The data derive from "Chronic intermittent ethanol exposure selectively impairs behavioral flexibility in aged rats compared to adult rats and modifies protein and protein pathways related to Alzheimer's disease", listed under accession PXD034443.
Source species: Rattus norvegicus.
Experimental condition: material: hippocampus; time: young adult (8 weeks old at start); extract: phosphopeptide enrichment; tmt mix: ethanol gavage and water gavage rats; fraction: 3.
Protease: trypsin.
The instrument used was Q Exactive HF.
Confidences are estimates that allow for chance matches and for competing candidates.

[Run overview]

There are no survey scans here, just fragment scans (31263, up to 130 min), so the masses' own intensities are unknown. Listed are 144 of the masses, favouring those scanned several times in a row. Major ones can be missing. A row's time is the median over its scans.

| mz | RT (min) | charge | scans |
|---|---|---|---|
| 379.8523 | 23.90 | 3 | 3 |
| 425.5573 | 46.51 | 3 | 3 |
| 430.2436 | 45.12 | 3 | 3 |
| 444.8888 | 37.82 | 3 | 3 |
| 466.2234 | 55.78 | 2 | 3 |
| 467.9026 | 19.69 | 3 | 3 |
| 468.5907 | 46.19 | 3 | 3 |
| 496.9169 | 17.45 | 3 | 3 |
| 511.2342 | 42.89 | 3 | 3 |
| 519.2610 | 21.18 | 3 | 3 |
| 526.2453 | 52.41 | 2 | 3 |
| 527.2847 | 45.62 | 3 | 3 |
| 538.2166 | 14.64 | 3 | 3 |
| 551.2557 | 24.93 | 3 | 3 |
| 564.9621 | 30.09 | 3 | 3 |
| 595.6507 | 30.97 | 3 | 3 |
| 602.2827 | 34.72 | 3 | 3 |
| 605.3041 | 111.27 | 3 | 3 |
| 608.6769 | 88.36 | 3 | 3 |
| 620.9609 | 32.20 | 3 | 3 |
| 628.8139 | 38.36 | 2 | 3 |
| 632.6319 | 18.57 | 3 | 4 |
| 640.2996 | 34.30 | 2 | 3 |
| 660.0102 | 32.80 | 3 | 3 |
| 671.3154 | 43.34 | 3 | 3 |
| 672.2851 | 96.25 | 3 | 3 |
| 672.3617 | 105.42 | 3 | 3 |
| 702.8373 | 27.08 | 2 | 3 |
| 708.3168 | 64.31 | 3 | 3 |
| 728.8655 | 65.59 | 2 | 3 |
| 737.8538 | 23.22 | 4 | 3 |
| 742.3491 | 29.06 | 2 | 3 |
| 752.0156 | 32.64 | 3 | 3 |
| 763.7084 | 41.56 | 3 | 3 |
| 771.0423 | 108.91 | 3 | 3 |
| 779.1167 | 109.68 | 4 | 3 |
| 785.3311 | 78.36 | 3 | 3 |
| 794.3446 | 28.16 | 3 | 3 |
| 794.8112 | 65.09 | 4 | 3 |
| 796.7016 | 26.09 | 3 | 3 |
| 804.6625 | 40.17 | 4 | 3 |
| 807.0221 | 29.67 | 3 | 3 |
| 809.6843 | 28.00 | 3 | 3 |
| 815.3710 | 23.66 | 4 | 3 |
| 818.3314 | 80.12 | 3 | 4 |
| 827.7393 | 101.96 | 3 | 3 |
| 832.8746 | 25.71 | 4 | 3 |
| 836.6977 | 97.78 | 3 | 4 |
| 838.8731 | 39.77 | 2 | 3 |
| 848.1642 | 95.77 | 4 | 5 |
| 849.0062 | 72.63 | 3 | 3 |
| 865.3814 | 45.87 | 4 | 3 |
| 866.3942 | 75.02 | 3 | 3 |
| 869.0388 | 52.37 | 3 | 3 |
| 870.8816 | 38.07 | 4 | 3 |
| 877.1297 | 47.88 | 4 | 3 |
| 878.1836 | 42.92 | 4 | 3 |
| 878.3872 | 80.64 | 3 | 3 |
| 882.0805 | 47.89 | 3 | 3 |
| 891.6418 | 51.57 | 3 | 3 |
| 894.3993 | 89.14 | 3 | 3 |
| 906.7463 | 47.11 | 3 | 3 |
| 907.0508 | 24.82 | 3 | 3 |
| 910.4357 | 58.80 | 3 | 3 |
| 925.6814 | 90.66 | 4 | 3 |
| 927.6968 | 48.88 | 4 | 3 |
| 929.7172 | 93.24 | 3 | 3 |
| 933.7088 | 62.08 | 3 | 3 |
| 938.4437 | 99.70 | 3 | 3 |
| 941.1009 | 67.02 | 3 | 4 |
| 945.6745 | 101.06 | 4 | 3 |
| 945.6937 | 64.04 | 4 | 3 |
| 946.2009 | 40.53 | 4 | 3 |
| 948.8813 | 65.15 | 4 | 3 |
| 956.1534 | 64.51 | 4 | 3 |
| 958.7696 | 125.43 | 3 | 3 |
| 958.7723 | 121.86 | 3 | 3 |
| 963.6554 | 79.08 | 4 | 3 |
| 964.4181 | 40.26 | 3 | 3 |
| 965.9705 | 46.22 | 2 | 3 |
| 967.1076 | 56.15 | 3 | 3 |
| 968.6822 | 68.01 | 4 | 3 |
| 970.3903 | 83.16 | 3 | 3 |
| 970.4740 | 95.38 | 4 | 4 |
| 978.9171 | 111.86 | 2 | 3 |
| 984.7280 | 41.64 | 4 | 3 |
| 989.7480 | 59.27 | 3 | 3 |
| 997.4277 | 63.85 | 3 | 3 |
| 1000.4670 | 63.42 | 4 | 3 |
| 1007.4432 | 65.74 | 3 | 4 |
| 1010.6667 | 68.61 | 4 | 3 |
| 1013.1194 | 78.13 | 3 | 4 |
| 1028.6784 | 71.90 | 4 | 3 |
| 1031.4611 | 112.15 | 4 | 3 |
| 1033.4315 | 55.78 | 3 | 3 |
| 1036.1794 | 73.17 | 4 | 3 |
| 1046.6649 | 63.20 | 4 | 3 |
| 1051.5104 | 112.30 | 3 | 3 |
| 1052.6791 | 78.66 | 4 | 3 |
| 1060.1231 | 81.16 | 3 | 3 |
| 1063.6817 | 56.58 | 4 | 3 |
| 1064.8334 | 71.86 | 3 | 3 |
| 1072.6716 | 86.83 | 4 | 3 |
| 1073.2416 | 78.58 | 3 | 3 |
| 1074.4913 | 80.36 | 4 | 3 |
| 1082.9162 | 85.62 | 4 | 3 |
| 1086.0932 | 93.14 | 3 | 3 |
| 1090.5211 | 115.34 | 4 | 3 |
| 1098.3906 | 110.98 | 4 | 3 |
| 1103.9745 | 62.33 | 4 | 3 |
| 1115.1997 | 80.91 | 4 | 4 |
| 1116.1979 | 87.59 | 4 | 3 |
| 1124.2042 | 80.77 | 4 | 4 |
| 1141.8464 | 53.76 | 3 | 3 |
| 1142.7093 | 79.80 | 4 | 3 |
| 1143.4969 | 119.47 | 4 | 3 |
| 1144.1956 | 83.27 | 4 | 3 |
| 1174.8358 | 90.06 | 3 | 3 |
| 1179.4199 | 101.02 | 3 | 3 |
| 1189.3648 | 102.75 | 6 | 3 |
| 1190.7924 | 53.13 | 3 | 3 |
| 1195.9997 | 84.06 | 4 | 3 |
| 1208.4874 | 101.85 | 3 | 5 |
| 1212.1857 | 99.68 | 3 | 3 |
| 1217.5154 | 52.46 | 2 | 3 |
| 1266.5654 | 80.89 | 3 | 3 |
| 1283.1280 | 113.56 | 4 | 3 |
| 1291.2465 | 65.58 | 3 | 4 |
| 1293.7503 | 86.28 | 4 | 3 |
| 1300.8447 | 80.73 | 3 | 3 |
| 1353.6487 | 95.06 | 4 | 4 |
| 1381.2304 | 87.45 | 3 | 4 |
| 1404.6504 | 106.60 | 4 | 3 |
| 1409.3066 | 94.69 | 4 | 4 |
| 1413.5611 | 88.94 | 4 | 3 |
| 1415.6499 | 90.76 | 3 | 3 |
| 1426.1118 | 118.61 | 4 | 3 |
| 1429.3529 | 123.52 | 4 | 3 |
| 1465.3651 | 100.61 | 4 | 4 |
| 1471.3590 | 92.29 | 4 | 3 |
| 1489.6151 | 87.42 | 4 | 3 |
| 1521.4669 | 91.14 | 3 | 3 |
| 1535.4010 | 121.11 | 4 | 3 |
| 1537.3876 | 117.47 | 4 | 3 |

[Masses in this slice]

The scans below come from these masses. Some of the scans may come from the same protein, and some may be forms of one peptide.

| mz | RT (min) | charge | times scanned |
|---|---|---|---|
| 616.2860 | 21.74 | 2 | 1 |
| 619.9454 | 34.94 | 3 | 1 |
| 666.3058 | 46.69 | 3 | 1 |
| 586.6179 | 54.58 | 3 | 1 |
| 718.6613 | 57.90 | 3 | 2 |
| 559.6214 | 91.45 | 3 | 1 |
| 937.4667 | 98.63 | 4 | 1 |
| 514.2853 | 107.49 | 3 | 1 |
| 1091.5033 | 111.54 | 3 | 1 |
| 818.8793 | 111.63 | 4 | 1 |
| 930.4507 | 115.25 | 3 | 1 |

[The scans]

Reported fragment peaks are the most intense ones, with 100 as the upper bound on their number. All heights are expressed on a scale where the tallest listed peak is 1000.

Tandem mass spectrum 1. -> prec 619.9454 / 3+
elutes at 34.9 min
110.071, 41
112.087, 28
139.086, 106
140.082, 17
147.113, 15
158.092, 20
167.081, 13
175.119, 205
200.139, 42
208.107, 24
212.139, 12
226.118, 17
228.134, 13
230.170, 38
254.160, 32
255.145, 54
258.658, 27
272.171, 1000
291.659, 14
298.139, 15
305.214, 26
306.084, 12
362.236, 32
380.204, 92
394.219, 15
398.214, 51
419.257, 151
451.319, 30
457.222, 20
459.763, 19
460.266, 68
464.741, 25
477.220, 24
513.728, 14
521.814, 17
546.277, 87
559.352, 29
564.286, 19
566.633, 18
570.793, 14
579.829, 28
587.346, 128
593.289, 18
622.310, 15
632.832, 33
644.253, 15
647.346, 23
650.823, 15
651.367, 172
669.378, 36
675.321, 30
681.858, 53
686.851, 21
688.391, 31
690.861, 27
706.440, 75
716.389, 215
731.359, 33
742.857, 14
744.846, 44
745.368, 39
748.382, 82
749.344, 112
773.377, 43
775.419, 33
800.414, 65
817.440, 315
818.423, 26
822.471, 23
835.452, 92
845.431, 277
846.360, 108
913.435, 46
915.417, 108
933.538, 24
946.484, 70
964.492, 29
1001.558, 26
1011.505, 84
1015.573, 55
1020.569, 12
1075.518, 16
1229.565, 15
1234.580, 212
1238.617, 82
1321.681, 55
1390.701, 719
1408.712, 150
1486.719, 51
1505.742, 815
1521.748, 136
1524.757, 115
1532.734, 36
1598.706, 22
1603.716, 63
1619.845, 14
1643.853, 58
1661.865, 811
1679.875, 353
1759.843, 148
Peptide call: [+304.2071]-GGPAEEPS[+79.9663]PRGS[+79.9663]PR
Confidence: secure
Source protein: Transmembrane protein 245 (Tmem245, D3ZXD8)
Peaks accounted for:
272.171: y2
817.440: a6
845.431: b6
716.389: b5
175.119: y1
651.367: y6-H3PO4
419.257: b2
587.346: b4
749.344: y6
915.417: y8-H3PO4
1011.505: b8-H3PO4
1321.681: b11-H3PO4
255.145: y2-NH3
398.214: y4-H3PO4
744.846: b12-H3PO4++
632.832: b10-H3PO4++
362.236: b1
254.160: y2-H2O
688.391: a5
559.352: a4
112.087: immonium R-NH3
305.214: cleaved tag
158.092: y1-NH3
226.118: GPA internal
298.139: PAE internal

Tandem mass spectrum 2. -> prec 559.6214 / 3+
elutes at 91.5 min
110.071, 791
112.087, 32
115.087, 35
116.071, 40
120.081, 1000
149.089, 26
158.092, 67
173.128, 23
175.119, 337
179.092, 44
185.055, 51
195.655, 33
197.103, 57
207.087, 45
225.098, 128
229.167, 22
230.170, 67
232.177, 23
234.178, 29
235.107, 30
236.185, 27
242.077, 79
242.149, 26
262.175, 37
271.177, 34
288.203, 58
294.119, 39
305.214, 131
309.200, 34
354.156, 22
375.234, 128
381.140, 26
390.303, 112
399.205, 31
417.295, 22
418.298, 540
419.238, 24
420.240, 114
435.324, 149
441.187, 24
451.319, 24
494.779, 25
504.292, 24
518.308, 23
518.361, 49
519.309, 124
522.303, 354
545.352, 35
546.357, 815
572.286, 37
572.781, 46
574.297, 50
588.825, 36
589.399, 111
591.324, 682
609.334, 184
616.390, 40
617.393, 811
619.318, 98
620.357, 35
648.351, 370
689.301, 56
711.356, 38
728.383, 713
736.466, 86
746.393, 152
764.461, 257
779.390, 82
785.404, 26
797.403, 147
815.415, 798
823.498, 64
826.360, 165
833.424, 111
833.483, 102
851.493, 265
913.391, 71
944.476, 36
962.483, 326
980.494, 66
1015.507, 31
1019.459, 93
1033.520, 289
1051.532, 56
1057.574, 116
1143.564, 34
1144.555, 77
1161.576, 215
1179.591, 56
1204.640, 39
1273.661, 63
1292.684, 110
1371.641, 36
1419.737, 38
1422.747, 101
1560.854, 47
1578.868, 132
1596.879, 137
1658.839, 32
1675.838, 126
Peptide call: [+304.2071]-LQAFSHS[+79.9663]FSIR
Confidence: secure
Source protein: Tumor protein D52 (Tpd52, A0ABK0LBP7)
Peaks accounted for:
120.081: immonium F
546.357: b2
617.393: b3
815.415: y7-H3PO4
110.071: immonium H
728.383: y6-H3PO4
591.324: y5-H3PO4
418.298: b1
522.303: y4
175.119: y1
962.483: y8-H3PO4
1033.520: y9-H3PO4
851.493: b5
764.461: b4
1161.576: y10-H3PO4
826.360: y6
305.214: cleaved tag
225.098: SH internal
375.234: y3
1057.574: b7-H3PO4
390.303: a1
589.399: a3
833.483: b5-H2O
736.466: a4
913.391: y7
158.092: y1-NH3
823.498: a5
288.203: y2
197.103: SH-CO internal
689.301: y5
518.361: a2
207.087: SH-H2O internal
1204.640: b8-H3PO4
1371.641: b9-H2O
271.177: y2-NH3
112.087: immonium R-NH3
235.107: FS internal
494.779: b6++
504.292: y4-H2O
354.156: y8+++

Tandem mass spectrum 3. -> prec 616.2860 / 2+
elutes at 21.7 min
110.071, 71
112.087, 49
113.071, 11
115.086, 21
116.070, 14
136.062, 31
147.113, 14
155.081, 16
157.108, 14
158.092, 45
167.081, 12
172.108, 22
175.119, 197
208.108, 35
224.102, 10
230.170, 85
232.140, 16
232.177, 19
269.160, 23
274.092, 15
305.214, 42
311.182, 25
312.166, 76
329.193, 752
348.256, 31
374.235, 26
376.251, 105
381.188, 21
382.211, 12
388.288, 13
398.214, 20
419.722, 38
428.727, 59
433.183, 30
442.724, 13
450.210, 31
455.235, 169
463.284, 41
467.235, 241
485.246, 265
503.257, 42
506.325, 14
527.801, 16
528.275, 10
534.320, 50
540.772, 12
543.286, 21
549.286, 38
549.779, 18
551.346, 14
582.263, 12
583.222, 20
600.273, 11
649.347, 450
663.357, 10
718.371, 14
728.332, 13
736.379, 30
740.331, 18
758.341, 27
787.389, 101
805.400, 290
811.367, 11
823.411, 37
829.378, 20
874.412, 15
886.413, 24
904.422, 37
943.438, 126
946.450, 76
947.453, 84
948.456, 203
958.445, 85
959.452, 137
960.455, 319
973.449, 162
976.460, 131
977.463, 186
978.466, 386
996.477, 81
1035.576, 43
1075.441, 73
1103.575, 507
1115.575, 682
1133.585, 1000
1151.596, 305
Peptide call: [+304.2071]-ASADSS[+79.9663]PGR
Confidence: secure
Source protein: Rho GTPase-activating protein 39 (Arhgap39, A6HSD4)
Peaks accounted for:
329.193: y3
649.347: b4
805.400: b6-H3PO4
485.246: y5-H3PO4
175.119: y1
376.251: b1
312.166: y3-NH3
534.320: b3
112.087: immonium R-NH3
158.092: y1-NH3
305.214: cleaved tag
463.284: b2
348.256: a1
736.379: b5
758.341: y8-H3PO4
311.182: y3-H2O
398.214: y4-H3PO4
583.222: y5
232.140: y2
718.371: b5-H2O
157.108: y1-H2O
506.325: a3
600.273: y6-H3PO4

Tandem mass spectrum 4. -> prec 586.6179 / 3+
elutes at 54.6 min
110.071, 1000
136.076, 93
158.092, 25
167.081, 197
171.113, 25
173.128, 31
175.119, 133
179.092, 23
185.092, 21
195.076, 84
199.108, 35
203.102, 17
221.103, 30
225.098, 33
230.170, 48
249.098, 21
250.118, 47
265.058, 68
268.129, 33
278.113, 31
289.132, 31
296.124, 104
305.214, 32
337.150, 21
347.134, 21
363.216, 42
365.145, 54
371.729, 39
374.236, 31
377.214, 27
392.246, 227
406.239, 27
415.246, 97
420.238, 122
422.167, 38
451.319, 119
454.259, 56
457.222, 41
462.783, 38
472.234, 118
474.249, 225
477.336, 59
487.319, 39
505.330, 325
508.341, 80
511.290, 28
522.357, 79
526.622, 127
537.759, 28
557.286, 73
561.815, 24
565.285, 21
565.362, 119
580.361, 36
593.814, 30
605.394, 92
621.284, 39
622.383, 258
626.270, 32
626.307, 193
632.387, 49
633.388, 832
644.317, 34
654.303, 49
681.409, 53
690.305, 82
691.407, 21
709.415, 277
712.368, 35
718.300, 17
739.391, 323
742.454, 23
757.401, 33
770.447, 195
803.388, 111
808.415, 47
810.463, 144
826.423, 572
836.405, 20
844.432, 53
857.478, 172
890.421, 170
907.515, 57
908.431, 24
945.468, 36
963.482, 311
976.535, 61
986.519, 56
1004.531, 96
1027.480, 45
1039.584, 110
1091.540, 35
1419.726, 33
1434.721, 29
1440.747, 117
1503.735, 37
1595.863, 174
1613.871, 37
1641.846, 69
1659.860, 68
Peptide call: [+304.2071]-SIQHSIS[+79.9663]M[+15.9949]PAMR
Confidence: probable
Source protein: Tumor protein D52 (Tpd52, A0ABK0LBP7)
Peaks accounted for:
110.071: immonium H
633.388: b3
505.330: b2
392.246: b1
474.249: y4
770.447: b4
857.478: b5
890.421: y8-H3PO4
175.119: y1
420.238: b5-H2O++
803.388: y7-H3PO4
1039.584: b7-H3PO4
605.394: a3
690.305: y6-H3PO4
557.286: y5-CH4SO
477.336: a2
1027.480: y9-H3PO4
457.222: y4-NH3
621.284: y5
487.319: b2-H2O
225.098: HS internal
305.214: cleaved tag
289.132: y2-NH3
593.814: b8-H3PO4++
377.214: b4-NH3++
158.092: y1-NH3
742.454: a4
565.285: parent-CH4SO+++

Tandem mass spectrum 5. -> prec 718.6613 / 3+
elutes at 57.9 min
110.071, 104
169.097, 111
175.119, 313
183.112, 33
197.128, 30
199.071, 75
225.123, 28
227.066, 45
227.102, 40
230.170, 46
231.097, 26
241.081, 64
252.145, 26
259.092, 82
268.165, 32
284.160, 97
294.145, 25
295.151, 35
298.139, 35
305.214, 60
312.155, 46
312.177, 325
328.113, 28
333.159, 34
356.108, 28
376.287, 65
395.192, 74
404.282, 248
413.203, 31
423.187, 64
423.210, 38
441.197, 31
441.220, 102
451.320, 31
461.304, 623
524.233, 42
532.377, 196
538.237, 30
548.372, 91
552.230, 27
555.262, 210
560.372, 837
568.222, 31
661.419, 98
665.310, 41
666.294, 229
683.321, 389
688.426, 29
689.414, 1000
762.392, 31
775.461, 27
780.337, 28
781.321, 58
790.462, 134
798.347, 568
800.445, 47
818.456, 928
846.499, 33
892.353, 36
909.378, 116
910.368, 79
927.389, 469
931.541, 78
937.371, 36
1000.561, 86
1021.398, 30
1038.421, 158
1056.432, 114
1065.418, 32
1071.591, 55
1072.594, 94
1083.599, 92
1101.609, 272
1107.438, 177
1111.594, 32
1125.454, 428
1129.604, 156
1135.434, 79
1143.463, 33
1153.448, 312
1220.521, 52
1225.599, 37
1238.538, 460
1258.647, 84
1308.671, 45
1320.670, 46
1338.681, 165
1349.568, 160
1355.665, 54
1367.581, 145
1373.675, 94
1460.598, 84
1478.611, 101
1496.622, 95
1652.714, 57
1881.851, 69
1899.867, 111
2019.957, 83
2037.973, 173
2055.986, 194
Peptide call: [+304.2071]-VGVEELS[+79.9663]EEDQNEHR
Confidence: secure
Source protein: Sodium/hydrogen exchanger (Slc9a7, A0ABK0LXD6)
Peaks accounted for:
689.414: b4
818.456: b5
560.372: b3
461.304: b2
798.347: y6
927.389: y7
1238.538: y10-H3PO4
1125.454: y9-H3PO4
683.321: y5
312.177: y2
175.119: y1
404.282: b1
666.294: y5-NH3
555.262: y4
532.377: a3
1038.421: y8-H2O
1129.604: b8-H3PO4
1367.581: y11-H3PO4
790.462: a5
909.378: y7-H2O
1056.432: y8
110.071: immonium H
441.220: y3
661.419: a4
1496.622: y12-H3PO4
1373.675: b10-H3PO4
1000.561: b7-H3PO4
1258.647: b9-H3PO4
259.092: EE internal
910.368: y7-NH3
931.541: b6
376.287: a1
241.081: EE-H2O internal
305.214: cleaved tag
781.321: y6-NH3
1652.714: y14-H3PO4
800.445: b5-H2O
665.310: y5-H2O
423.210: y3-H2O
295.151: y2-NH3
333.159: y5-H2O++
538.237: y4-NH3
780.337: y6-H2O
231.097: EE-CO internal

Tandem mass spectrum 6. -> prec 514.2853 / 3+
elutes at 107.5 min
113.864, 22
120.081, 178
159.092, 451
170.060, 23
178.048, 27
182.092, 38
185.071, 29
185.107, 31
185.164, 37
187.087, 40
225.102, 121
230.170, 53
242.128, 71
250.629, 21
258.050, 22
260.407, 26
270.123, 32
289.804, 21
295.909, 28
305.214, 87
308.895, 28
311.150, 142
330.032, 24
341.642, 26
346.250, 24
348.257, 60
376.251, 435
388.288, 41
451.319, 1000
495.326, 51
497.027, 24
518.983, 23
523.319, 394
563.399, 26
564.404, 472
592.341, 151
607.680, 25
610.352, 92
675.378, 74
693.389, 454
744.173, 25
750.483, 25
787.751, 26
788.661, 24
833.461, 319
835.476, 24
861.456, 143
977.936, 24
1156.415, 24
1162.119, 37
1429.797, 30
Peptide call: [+304.2071]-AFST[+79.9663]WLK[+304.2071]
Confidence: probable
Source protein: Moesin (Msn, O35763)
Peaks accounted for:
451.319: y1
564.404: y2
693.389: b4-H3PO4
159.092: immonium W
376.251: b1
523.319: b2
120.081: immonium F
592.341: b3-H2O
610.352: b3
305.214: cleaved tag
348.257: a1
495.326: a2
750.483: y3

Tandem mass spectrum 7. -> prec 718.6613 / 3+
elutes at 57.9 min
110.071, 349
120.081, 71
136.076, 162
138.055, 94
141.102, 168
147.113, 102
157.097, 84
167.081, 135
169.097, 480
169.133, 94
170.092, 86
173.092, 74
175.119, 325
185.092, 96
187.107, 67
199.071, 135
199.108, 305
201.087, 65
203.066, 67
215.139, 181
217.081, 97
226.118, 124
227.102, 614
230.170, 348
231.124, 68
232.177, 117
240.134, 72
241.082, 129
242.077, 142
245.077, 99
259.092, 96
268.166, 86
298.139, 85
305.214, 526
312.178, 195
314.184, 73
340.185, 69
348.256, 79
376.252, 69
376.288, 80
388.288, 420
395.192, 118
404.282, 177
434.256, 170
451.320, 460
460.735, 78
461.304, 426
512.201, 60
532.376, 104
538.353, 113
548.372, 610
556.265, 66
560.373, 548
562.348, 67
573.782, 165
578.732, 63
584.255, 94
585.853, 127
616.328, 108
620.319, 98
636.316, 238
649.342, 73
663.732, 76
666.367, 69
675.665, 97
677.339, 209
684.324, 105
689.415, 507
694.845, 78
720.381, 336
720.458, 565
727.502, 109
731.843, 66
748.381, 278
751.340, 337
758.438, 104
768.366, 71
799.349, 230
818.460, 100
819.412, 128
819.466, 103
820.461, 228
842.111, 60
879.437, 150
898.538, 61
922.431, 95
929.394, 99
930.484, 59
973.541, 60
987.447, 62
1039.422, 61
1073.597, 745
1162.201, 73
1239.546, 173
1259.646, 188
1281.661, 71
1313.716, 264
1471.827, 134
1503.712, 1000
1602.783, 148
Same precursor as scan 5 and at about the same time. Recurring here: scan 5's b1, b2, b3, b4, b5, y1 and y2.
Peptide call: [+304.2071]-VGVEELS[+79.9663]EEDQNEHR
Confidence: secure
Source protein: Sodium/hydrogen exchanger (Slc9a7, A0ABK0LXD6)
Peaks accounted for:
560.373: b3
305.214: cleaved tag
689.415: b4
461.304: b2
110.071: immonium H
175.119: y1
312.178: y2
404.282: b1
532.376: a3
819.466: b5 isotope
818.460: b5
376.288: a1

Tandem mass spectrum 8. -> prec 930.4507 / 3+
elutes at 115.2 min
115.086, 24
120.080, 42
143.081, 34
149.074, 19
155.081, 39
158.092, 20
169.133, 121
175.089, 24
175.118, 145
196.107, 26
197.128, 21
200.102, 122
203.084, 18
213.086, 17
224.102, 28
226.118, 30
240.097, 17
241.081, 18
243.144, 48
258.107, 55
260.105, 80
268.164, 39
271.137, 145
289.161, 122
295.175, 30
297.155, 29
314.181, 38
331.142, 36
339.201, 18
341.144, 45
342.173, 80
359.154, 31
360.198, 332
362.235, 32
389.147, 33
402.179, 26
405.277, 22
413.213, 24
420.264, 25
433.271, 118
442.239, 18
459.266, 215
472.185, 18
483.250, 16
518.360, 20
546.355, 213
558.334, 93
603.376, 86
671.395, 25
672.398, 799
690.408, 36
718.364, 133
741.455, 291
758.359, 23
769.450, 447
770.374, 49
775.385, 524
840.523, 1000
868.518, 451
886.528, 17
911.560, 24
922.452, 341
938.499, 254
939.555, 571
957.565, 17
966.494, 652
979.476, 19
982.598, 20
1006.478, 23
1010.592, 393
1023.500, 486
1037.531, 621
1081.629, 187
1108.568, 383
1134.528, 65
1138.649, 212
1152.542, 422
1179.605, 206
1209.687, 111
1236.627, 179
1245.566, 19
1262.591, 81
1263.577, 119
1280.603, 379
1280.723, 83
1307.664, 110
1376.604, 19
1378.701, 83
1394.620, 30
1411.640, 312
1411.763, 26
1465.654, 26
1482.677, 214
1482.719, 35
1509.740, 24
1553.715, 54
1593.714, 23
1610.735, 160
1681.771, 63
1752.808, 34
Peptide call: [+304.2071]-GALGS[+79.9663]PVAAAGAAMQETFGC[+57.0215]VVANR
Confidence: secure
Source protein: Intracellular hyaluronan-binding protein 4 (Habp4, A1L1K8)
Peaks accounted for:
672.398: b5-H3PO4
966.494: b7
1037.531: b8
939.555: b8-H3PO4
775.385: y7
1023.500: y9
868.518: b7-H3PO4
769.450: b6-H3PO4
1152.542: y10
1010.592: b9-H3PO4
1108.568: b9
1280.603: y11
922.452: y8
360.198: y3
1411.640: y12
938.499: a7
459.266: y4
1482.677: y13
546.355: b3
1138.649: b11-H3PO4
1179.605: b10
1081.629: b10-H3PO4
1236.627: b11
1610.735: y15
271.137: AAAG internal
175.118: y1
718.364: y6
289.161: y2
200.102: AAG internal
169.133: PV-CO internal
1263.577: y11-NH3
433.271: b2
1209.687: b12-H3PO4
1307.664: b12
558.334: y5
603.376: b4
1280.723: b13-H3PO4
1378.701: b13
1262.591: y11-H2O
260.105: MQ internal
1134.528: y10-H2O
1681.771: y16
258.107: QE internal
1553.715: y14
770.374: b5
341.144: QET-H2O internal
120.080: immonium F
268.164: PVA internal
331.142: AMQ internal
143.081: AA internal
1752.808: y17
389.147: MQE internal
362.235: b1
359.154: QET internal
1394.620: y12-NH3
402.179: AAMQ internal
1411.763: b14-H3PO4
1465.654: y13-NH3
1509.740: b14
115.086: AA-CO internal
175.089: AM-CO internal
1593.714: y15-NH3
1006.478: y9-NH3
758.359: y7-NH3
405.277: a2
197.128: PV internal
518.360: a3
158.092: y1-NH3
203.084: AM internal
442.239: y4-NH3
339.201: PVAA internal
240.097: QE-H2O internal

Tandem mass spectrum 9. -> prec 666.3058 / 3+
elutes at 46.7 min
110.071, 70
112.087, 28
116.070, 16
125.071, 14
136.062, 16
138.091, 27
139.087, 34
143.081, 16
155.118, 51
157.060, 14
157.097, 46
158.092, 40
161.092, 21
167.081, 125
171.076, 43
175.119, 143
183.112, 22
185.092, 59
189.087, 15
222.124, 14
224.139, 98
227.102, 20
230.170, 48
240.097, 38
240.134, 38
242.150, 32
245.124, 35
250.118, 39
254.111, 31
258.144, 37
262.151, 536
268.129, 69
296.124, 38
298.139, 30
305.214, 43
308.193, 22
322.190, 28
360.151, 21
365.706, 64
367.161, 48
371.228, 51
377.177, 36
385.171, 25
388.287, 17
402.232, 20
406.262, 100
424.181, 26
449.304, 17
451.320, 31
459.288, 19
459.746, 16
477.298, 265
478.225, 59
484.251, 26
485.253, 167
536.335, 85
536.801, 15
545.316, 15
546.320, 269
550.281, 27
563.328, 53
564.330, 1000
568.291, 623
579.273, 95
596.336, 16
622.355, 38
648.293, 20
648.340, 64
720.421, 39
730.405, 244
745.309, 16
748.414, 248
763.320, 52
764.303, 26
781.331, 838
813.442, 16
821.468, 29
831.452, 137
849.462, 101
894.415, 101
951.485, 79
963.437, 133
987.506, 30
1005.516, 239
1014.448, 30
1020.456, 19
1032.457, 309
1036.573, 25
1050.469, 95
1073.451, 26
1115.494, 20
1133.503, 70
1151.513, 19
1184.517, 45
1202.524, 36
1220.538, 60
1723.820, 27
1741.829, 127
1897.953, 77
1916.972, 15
Peptide call: [+304.2071]-TASPSTSS[+79.9663]IDSTTDSR
Confidence: favoured
Alternatives: [+304.2071]-TASPSTS[+79.9663]SIDSTTDSR [outside chance]
Positional isomers that this scan does not fully resolve.
Source protein: Arf-GAP with coiled-coil, ANK repeat and PH domain-containing protein (Acap3, A0A8I6A5L6)
Peaks accounted for, taking the likeliest candidate:
564.330: b3
781.331: y7
262.151: y2
546.320: b3-H2O
477.298: b2
748.414: b5
730.405: b5-H2O
1005.516: b8-H3PO4
175.119: y1
831.452: b6-H2O
963.437: y9-H3PO4
167.081: SP-H2O internal
849.462: b6
894.415: y8
406.262: b1
579.273: y5
1050.469: y10-H3PO4
536.335: a3
185.092: SP internal
478.225: y4
763.320: y7-H2O
157.097: SP-CO internal
305.214: cleaved tag
171.076: ST-H2O internal
158.092: y1-NH3
720.421: a5
377.177: y3
245.124: y2-NH3
821.468: a6
112.087: immonium R-NH3
764.303: y7-NH3
161.092: ST-CO internal
360.151: y3-NH3
648.293: y6-H2O
459.288: b2-H2O
1151.513: y11-H3PO4
449.304: a2
189.087: ST internal

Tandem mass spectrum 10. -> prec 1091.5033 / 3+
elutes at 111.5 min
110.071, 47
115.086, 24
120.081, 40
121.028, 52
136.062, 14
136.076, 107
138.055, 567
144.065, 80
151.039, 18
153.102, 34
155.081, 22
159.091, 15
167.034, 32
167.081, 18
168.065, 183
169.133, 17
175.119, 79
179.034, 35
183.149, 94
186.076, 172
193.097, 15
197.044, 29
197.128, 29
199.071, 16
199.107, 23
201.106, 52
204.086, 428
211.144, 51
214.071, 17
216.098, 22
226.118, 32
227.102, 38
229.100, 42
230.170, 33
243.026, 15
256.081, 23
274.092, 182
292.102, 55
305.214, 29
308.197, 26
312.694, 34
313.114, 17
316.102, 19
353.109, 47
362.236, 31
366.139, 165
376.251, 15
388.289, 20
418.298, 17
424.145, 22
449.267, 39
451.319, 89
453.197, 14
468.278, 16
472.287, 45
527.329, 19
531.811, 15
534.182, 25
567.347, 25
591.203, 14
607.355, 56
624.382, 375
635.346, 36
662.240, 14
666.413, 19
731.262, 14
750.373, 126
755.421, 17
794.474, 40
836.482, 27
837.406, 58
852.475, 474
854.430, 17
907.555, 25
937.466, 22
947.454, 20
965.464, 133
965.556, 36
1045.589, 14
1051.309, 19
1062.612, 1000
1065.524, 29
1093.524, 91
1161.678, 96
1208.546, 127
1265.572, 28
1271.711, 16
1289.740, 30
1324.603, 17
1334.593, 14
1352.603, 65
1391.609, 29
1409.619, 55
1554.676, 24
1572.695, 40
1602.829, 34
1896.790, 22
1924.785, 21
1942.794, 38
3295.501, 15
Peptide call: [+304.2071]-GSWDSQQDGSGYES[+79.9663]DGAVPLPMPGPVVR
Confidence: secure
Source protein: Rho GTPase-activating protein 39 (Arhgap39, A6HSD4)
Peaks accounted for:
1062.612: y10
852.475: y8
624.382: y6
965.464: b6
1208.546: b8
750.373: b4
136.076: immonium Y
1161.678: y11
183.149: PL-CO internal
1093.524: b7
175.119: y1
1352.603: b10
837.406: b5
607.355: a3
1409.619: b11
201.106: PM-CO internal
211.144: PL internal
229.100: PM internal
1572.695: b12
449.267: b2
1942.794: b16-H3PO4
635.346: b3
965.556: y9
312.694: y6++
1602.829: y16-H3PO4
362.236: b1
1289.740: y13
1391.609: b11-H2O
305.214: cleaved tag
1065.524: a7
197.128: VP internal
1265.572: b9
308.197: PLP internal
1554.676: b12-H2O
216.098: SQ internal
937.466: a6
155.081: PG internal
947.454: b6-H2O
527.329: y5
755.421: y7
1324.603: a10
169.133: VP-CO internal
531.811: y10++
159.091: immonium W
1045.589: y10-NH3
1334.593: b10-H2O

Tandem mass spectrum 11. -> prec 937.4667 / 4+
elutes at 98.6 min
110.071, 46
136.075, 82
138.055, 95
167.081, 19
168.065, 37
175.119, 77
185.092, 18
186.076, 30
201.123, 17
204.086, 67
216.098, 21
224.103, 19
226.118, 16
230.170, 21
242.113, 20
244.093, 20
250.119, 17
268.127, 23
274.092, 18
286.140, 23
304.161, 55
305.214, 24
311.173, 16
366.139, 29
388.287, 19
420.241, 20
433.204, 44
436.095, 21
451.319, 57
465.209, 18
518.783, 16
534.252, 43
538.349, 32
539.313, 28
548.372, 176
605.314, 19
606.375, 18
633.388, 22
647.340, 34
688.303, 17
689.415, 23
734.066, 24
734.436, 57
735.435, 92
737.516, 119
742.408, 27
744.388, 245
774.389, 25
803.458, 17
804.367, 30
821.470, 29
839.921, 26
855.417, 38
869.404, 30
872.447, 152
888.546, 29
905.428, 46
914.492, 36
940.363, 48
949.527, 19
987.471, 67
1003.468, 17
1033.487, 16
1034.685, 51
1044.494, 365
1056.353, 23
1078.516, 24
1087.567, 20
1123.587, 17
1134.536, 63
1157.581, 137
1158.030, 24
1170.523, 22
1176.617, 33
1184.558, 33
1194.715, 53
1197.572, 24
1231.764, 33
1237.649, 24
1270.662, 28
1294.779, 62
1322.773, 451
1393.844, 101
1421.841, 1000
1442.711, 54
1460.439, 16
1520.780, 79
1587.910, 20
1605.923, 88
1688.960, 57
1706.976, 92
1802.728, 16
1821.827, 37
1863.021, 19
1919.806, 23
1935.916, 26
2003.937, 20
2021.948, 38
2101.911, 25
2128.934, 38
Peptide call: [+304.2071]-K[+304.2071]PSLC[+57.0215]QVPSTSS[+79.9663]TDGAGDLLGDQPLTEER
Confidence: uncertain
Alternatives: [+304.2071]-K[+304.2071]PSLC[+57.0215]QVPSTS[+79.9663]STDGAGDLLGDQPLTEER [outside chance]; [+304.2071]-K[+304.2071]PSLC[+57.0215]QVPSTSST[+79.9663]DGAGDLLGDQPLTEER [outside chance]
Positional isomers that this scan does not fully resolve.
Source protein: Rho GTPase-activating protein 39 (Arhgap39, A6HSD4)
Peaks accounted for, taking the likeliest candidate:
1421.841: b7
1322.773: b6
1044.494: y9
744.388: y6
872.447: y7
1157.581: y10
737.516: b1
1393.844: a7
1706.976: b10
1605.923: b9
175.119: y1
987.471: y8
1294.779: a6
1688.960: b10-H2O
304.161: y2
1442.711: y13
1194.715: b5
1034.685: b4
433.204: y3
534.252: y4
855.417: y7-NH3
647.340: y5
1270.662: y11
305.214: cleaved tag
286.140: PST internal
268.127: PST-H2O internal
216.098: DQ-CO internal
244.093: DQ internal
1587.910: b9-H2O
167.081: PS-H2O internal
1863.021: b12-H3PO4
185.092: PS internal
201.123: SL internal
226.118: QP internal

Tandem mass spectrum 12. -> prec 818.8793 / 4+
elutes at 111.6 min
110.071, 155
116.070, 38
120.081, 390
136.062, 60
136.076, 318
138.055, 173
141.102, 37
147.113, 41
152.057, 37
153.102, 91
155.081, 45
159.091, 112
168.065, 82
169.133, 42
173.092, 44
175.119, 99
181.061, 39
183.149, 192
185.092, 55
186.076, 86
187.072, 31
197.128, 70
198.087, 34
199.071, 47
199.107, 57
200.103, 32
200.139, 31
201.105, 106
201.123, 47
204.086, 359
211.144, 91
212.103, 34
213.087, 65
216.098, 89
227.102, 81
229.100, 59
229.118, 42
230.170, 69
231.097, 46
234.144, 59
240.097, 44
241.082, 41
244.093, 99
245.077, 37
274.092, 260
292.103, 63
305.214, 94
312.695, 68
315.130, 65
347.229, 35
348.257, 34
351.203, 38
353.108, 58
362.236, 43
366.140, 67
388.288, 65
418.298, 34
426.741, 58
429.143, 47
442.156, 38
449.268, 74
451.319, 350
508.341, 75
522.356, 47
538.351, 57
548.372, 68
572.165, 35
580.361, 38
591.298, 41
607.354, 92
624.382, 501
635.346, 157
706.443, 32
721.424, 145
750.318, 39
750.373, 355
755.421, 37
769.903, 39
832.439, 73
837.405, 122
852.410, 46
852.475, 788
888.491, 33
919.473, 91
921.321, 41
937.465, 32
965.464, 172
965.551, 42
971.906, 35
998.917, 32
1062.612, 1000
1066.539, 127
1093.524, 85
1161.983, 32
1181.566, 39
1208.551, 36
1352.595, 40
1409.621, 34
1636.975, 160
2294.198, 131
The same neutral mass as scan 10, at another charge and at about the same time. The peaks in common include scan 10's b11, y1, y6, y6++, y7, y8, y9 and y10.
Peptide call: [+304.2071]-GSWDSQQDGSGYES[+79.9663]DGAVPLPMPGPVVR
Confidence: uncertain
Alternatives: [+304.2071]-GSWDSQQDGSGY[+79.9663]ESDGAVPLPMPGPVVR [uncertain]
Positional isomers that this scan does not fully resolve.
Source protein: Rho GTPase-activating protein 39 (Arhgap39, A6HSD4)
Peaks accounted for, taking the likeliest candidate:
1062.612: y10
852.475: y8
624.382: y6
750.373: b4
136.076: immonium Y
183.149: PL-CO internal
965.464: b6
635.346: b3
837.405: b5
159.091: immonium W
201.105: PM-CO internal
175.119: y1
244.093: QD internal
305.214: cleaved tag
607.354: a3
211.144: PL internal
216.098: SQ internal
1093.524: b7
449.268: b2
197.128: VP internal
312.695: y6++
229.100: PM internal
426.741: y8++
155.081: PG internal
362.236: b1
965.551: y9
169.133: VP-CO internal
1352.595: b10
351.203: PGPV internal
755.421: y7
1208.551: b8
198.087: SQ-H2O internal
1409.621: b11
937.465: a6

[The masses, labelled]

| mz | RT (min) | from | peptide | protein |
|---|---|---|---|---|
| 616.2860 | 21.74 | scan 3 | [+304.2071]-ASADSS[+79.9663]PGR | Arhgap39 |
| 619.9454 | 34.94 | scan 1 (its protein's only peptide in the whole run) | [+304.2071]-GGPAEEPS[+79.9663]PRGS[+79.9663]PR | Tmem245 (rests on one peptide) |
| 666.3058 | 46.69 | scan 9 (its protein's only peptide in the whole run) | [+304.2071]-TASPSTSS[+79.9663]IDSTTDSR (site uncertain) | Acap3 (rests on one peptide) |
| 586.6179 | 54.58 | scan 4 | [+304.2071]-SIQHSIS[+79.9663]M[+15.9949]PAMR | Tpd52 |
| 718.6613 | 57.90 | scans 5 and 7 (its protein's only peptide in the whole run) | [+304.2071]-VGVEELS[+79.9663]EEDQNEHR | Slc9a7 (rests on one peptide) |
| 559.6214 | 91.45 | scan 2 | [+304.2071]-LQAFSHS[+79.9663]FSIR | Tpd52 |
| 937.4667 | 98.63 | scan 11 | [+304.2071]-K[+304.2071]PSLC[+57.0215]QVPSTSS[+79.9663]TDGAGDLLGDQPLTEER (site uncertain) | Arhgap39 |
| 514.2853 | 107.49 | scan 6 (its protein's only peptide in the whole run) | [+304.2071]-AFST[+79.9663]WLK[+304.2071] | Msn (rests on one peptide) |
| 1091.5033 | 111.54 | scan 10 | [+304.2071]-GSWDSQQDGSGYES[+79.9663]DGAVPLPMPGPVVR | Arhgap39 |
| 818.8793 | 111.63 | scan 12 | [+304.2071]-GSWDSQQDGSGYES[+79.9663]DGAVPLPMPGPVVR (site uncertain) | Arhgap39 |
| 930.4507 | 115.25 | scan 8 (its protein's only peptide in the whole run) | [+304.2071]-GALGS[+79.9663]PVAAAGAAMQETFGC[+57.0215]VVANR | Habp4 (rests on one peptide) |

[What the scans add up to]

- Scans 2 and 4: 2 peptides of Tumor protein D52 (Tpd52, A0ABK0LBP7). These scans cover residues 268-290 of its 346 residues.
- Scans 3, 10, 11 and 12: 3 peptides of Rho GTPase-activating protein 39 (Arhgap39, A6HSD4). These scans cover residues 120-128, 496-524 and 569-596 of its 1203 residues.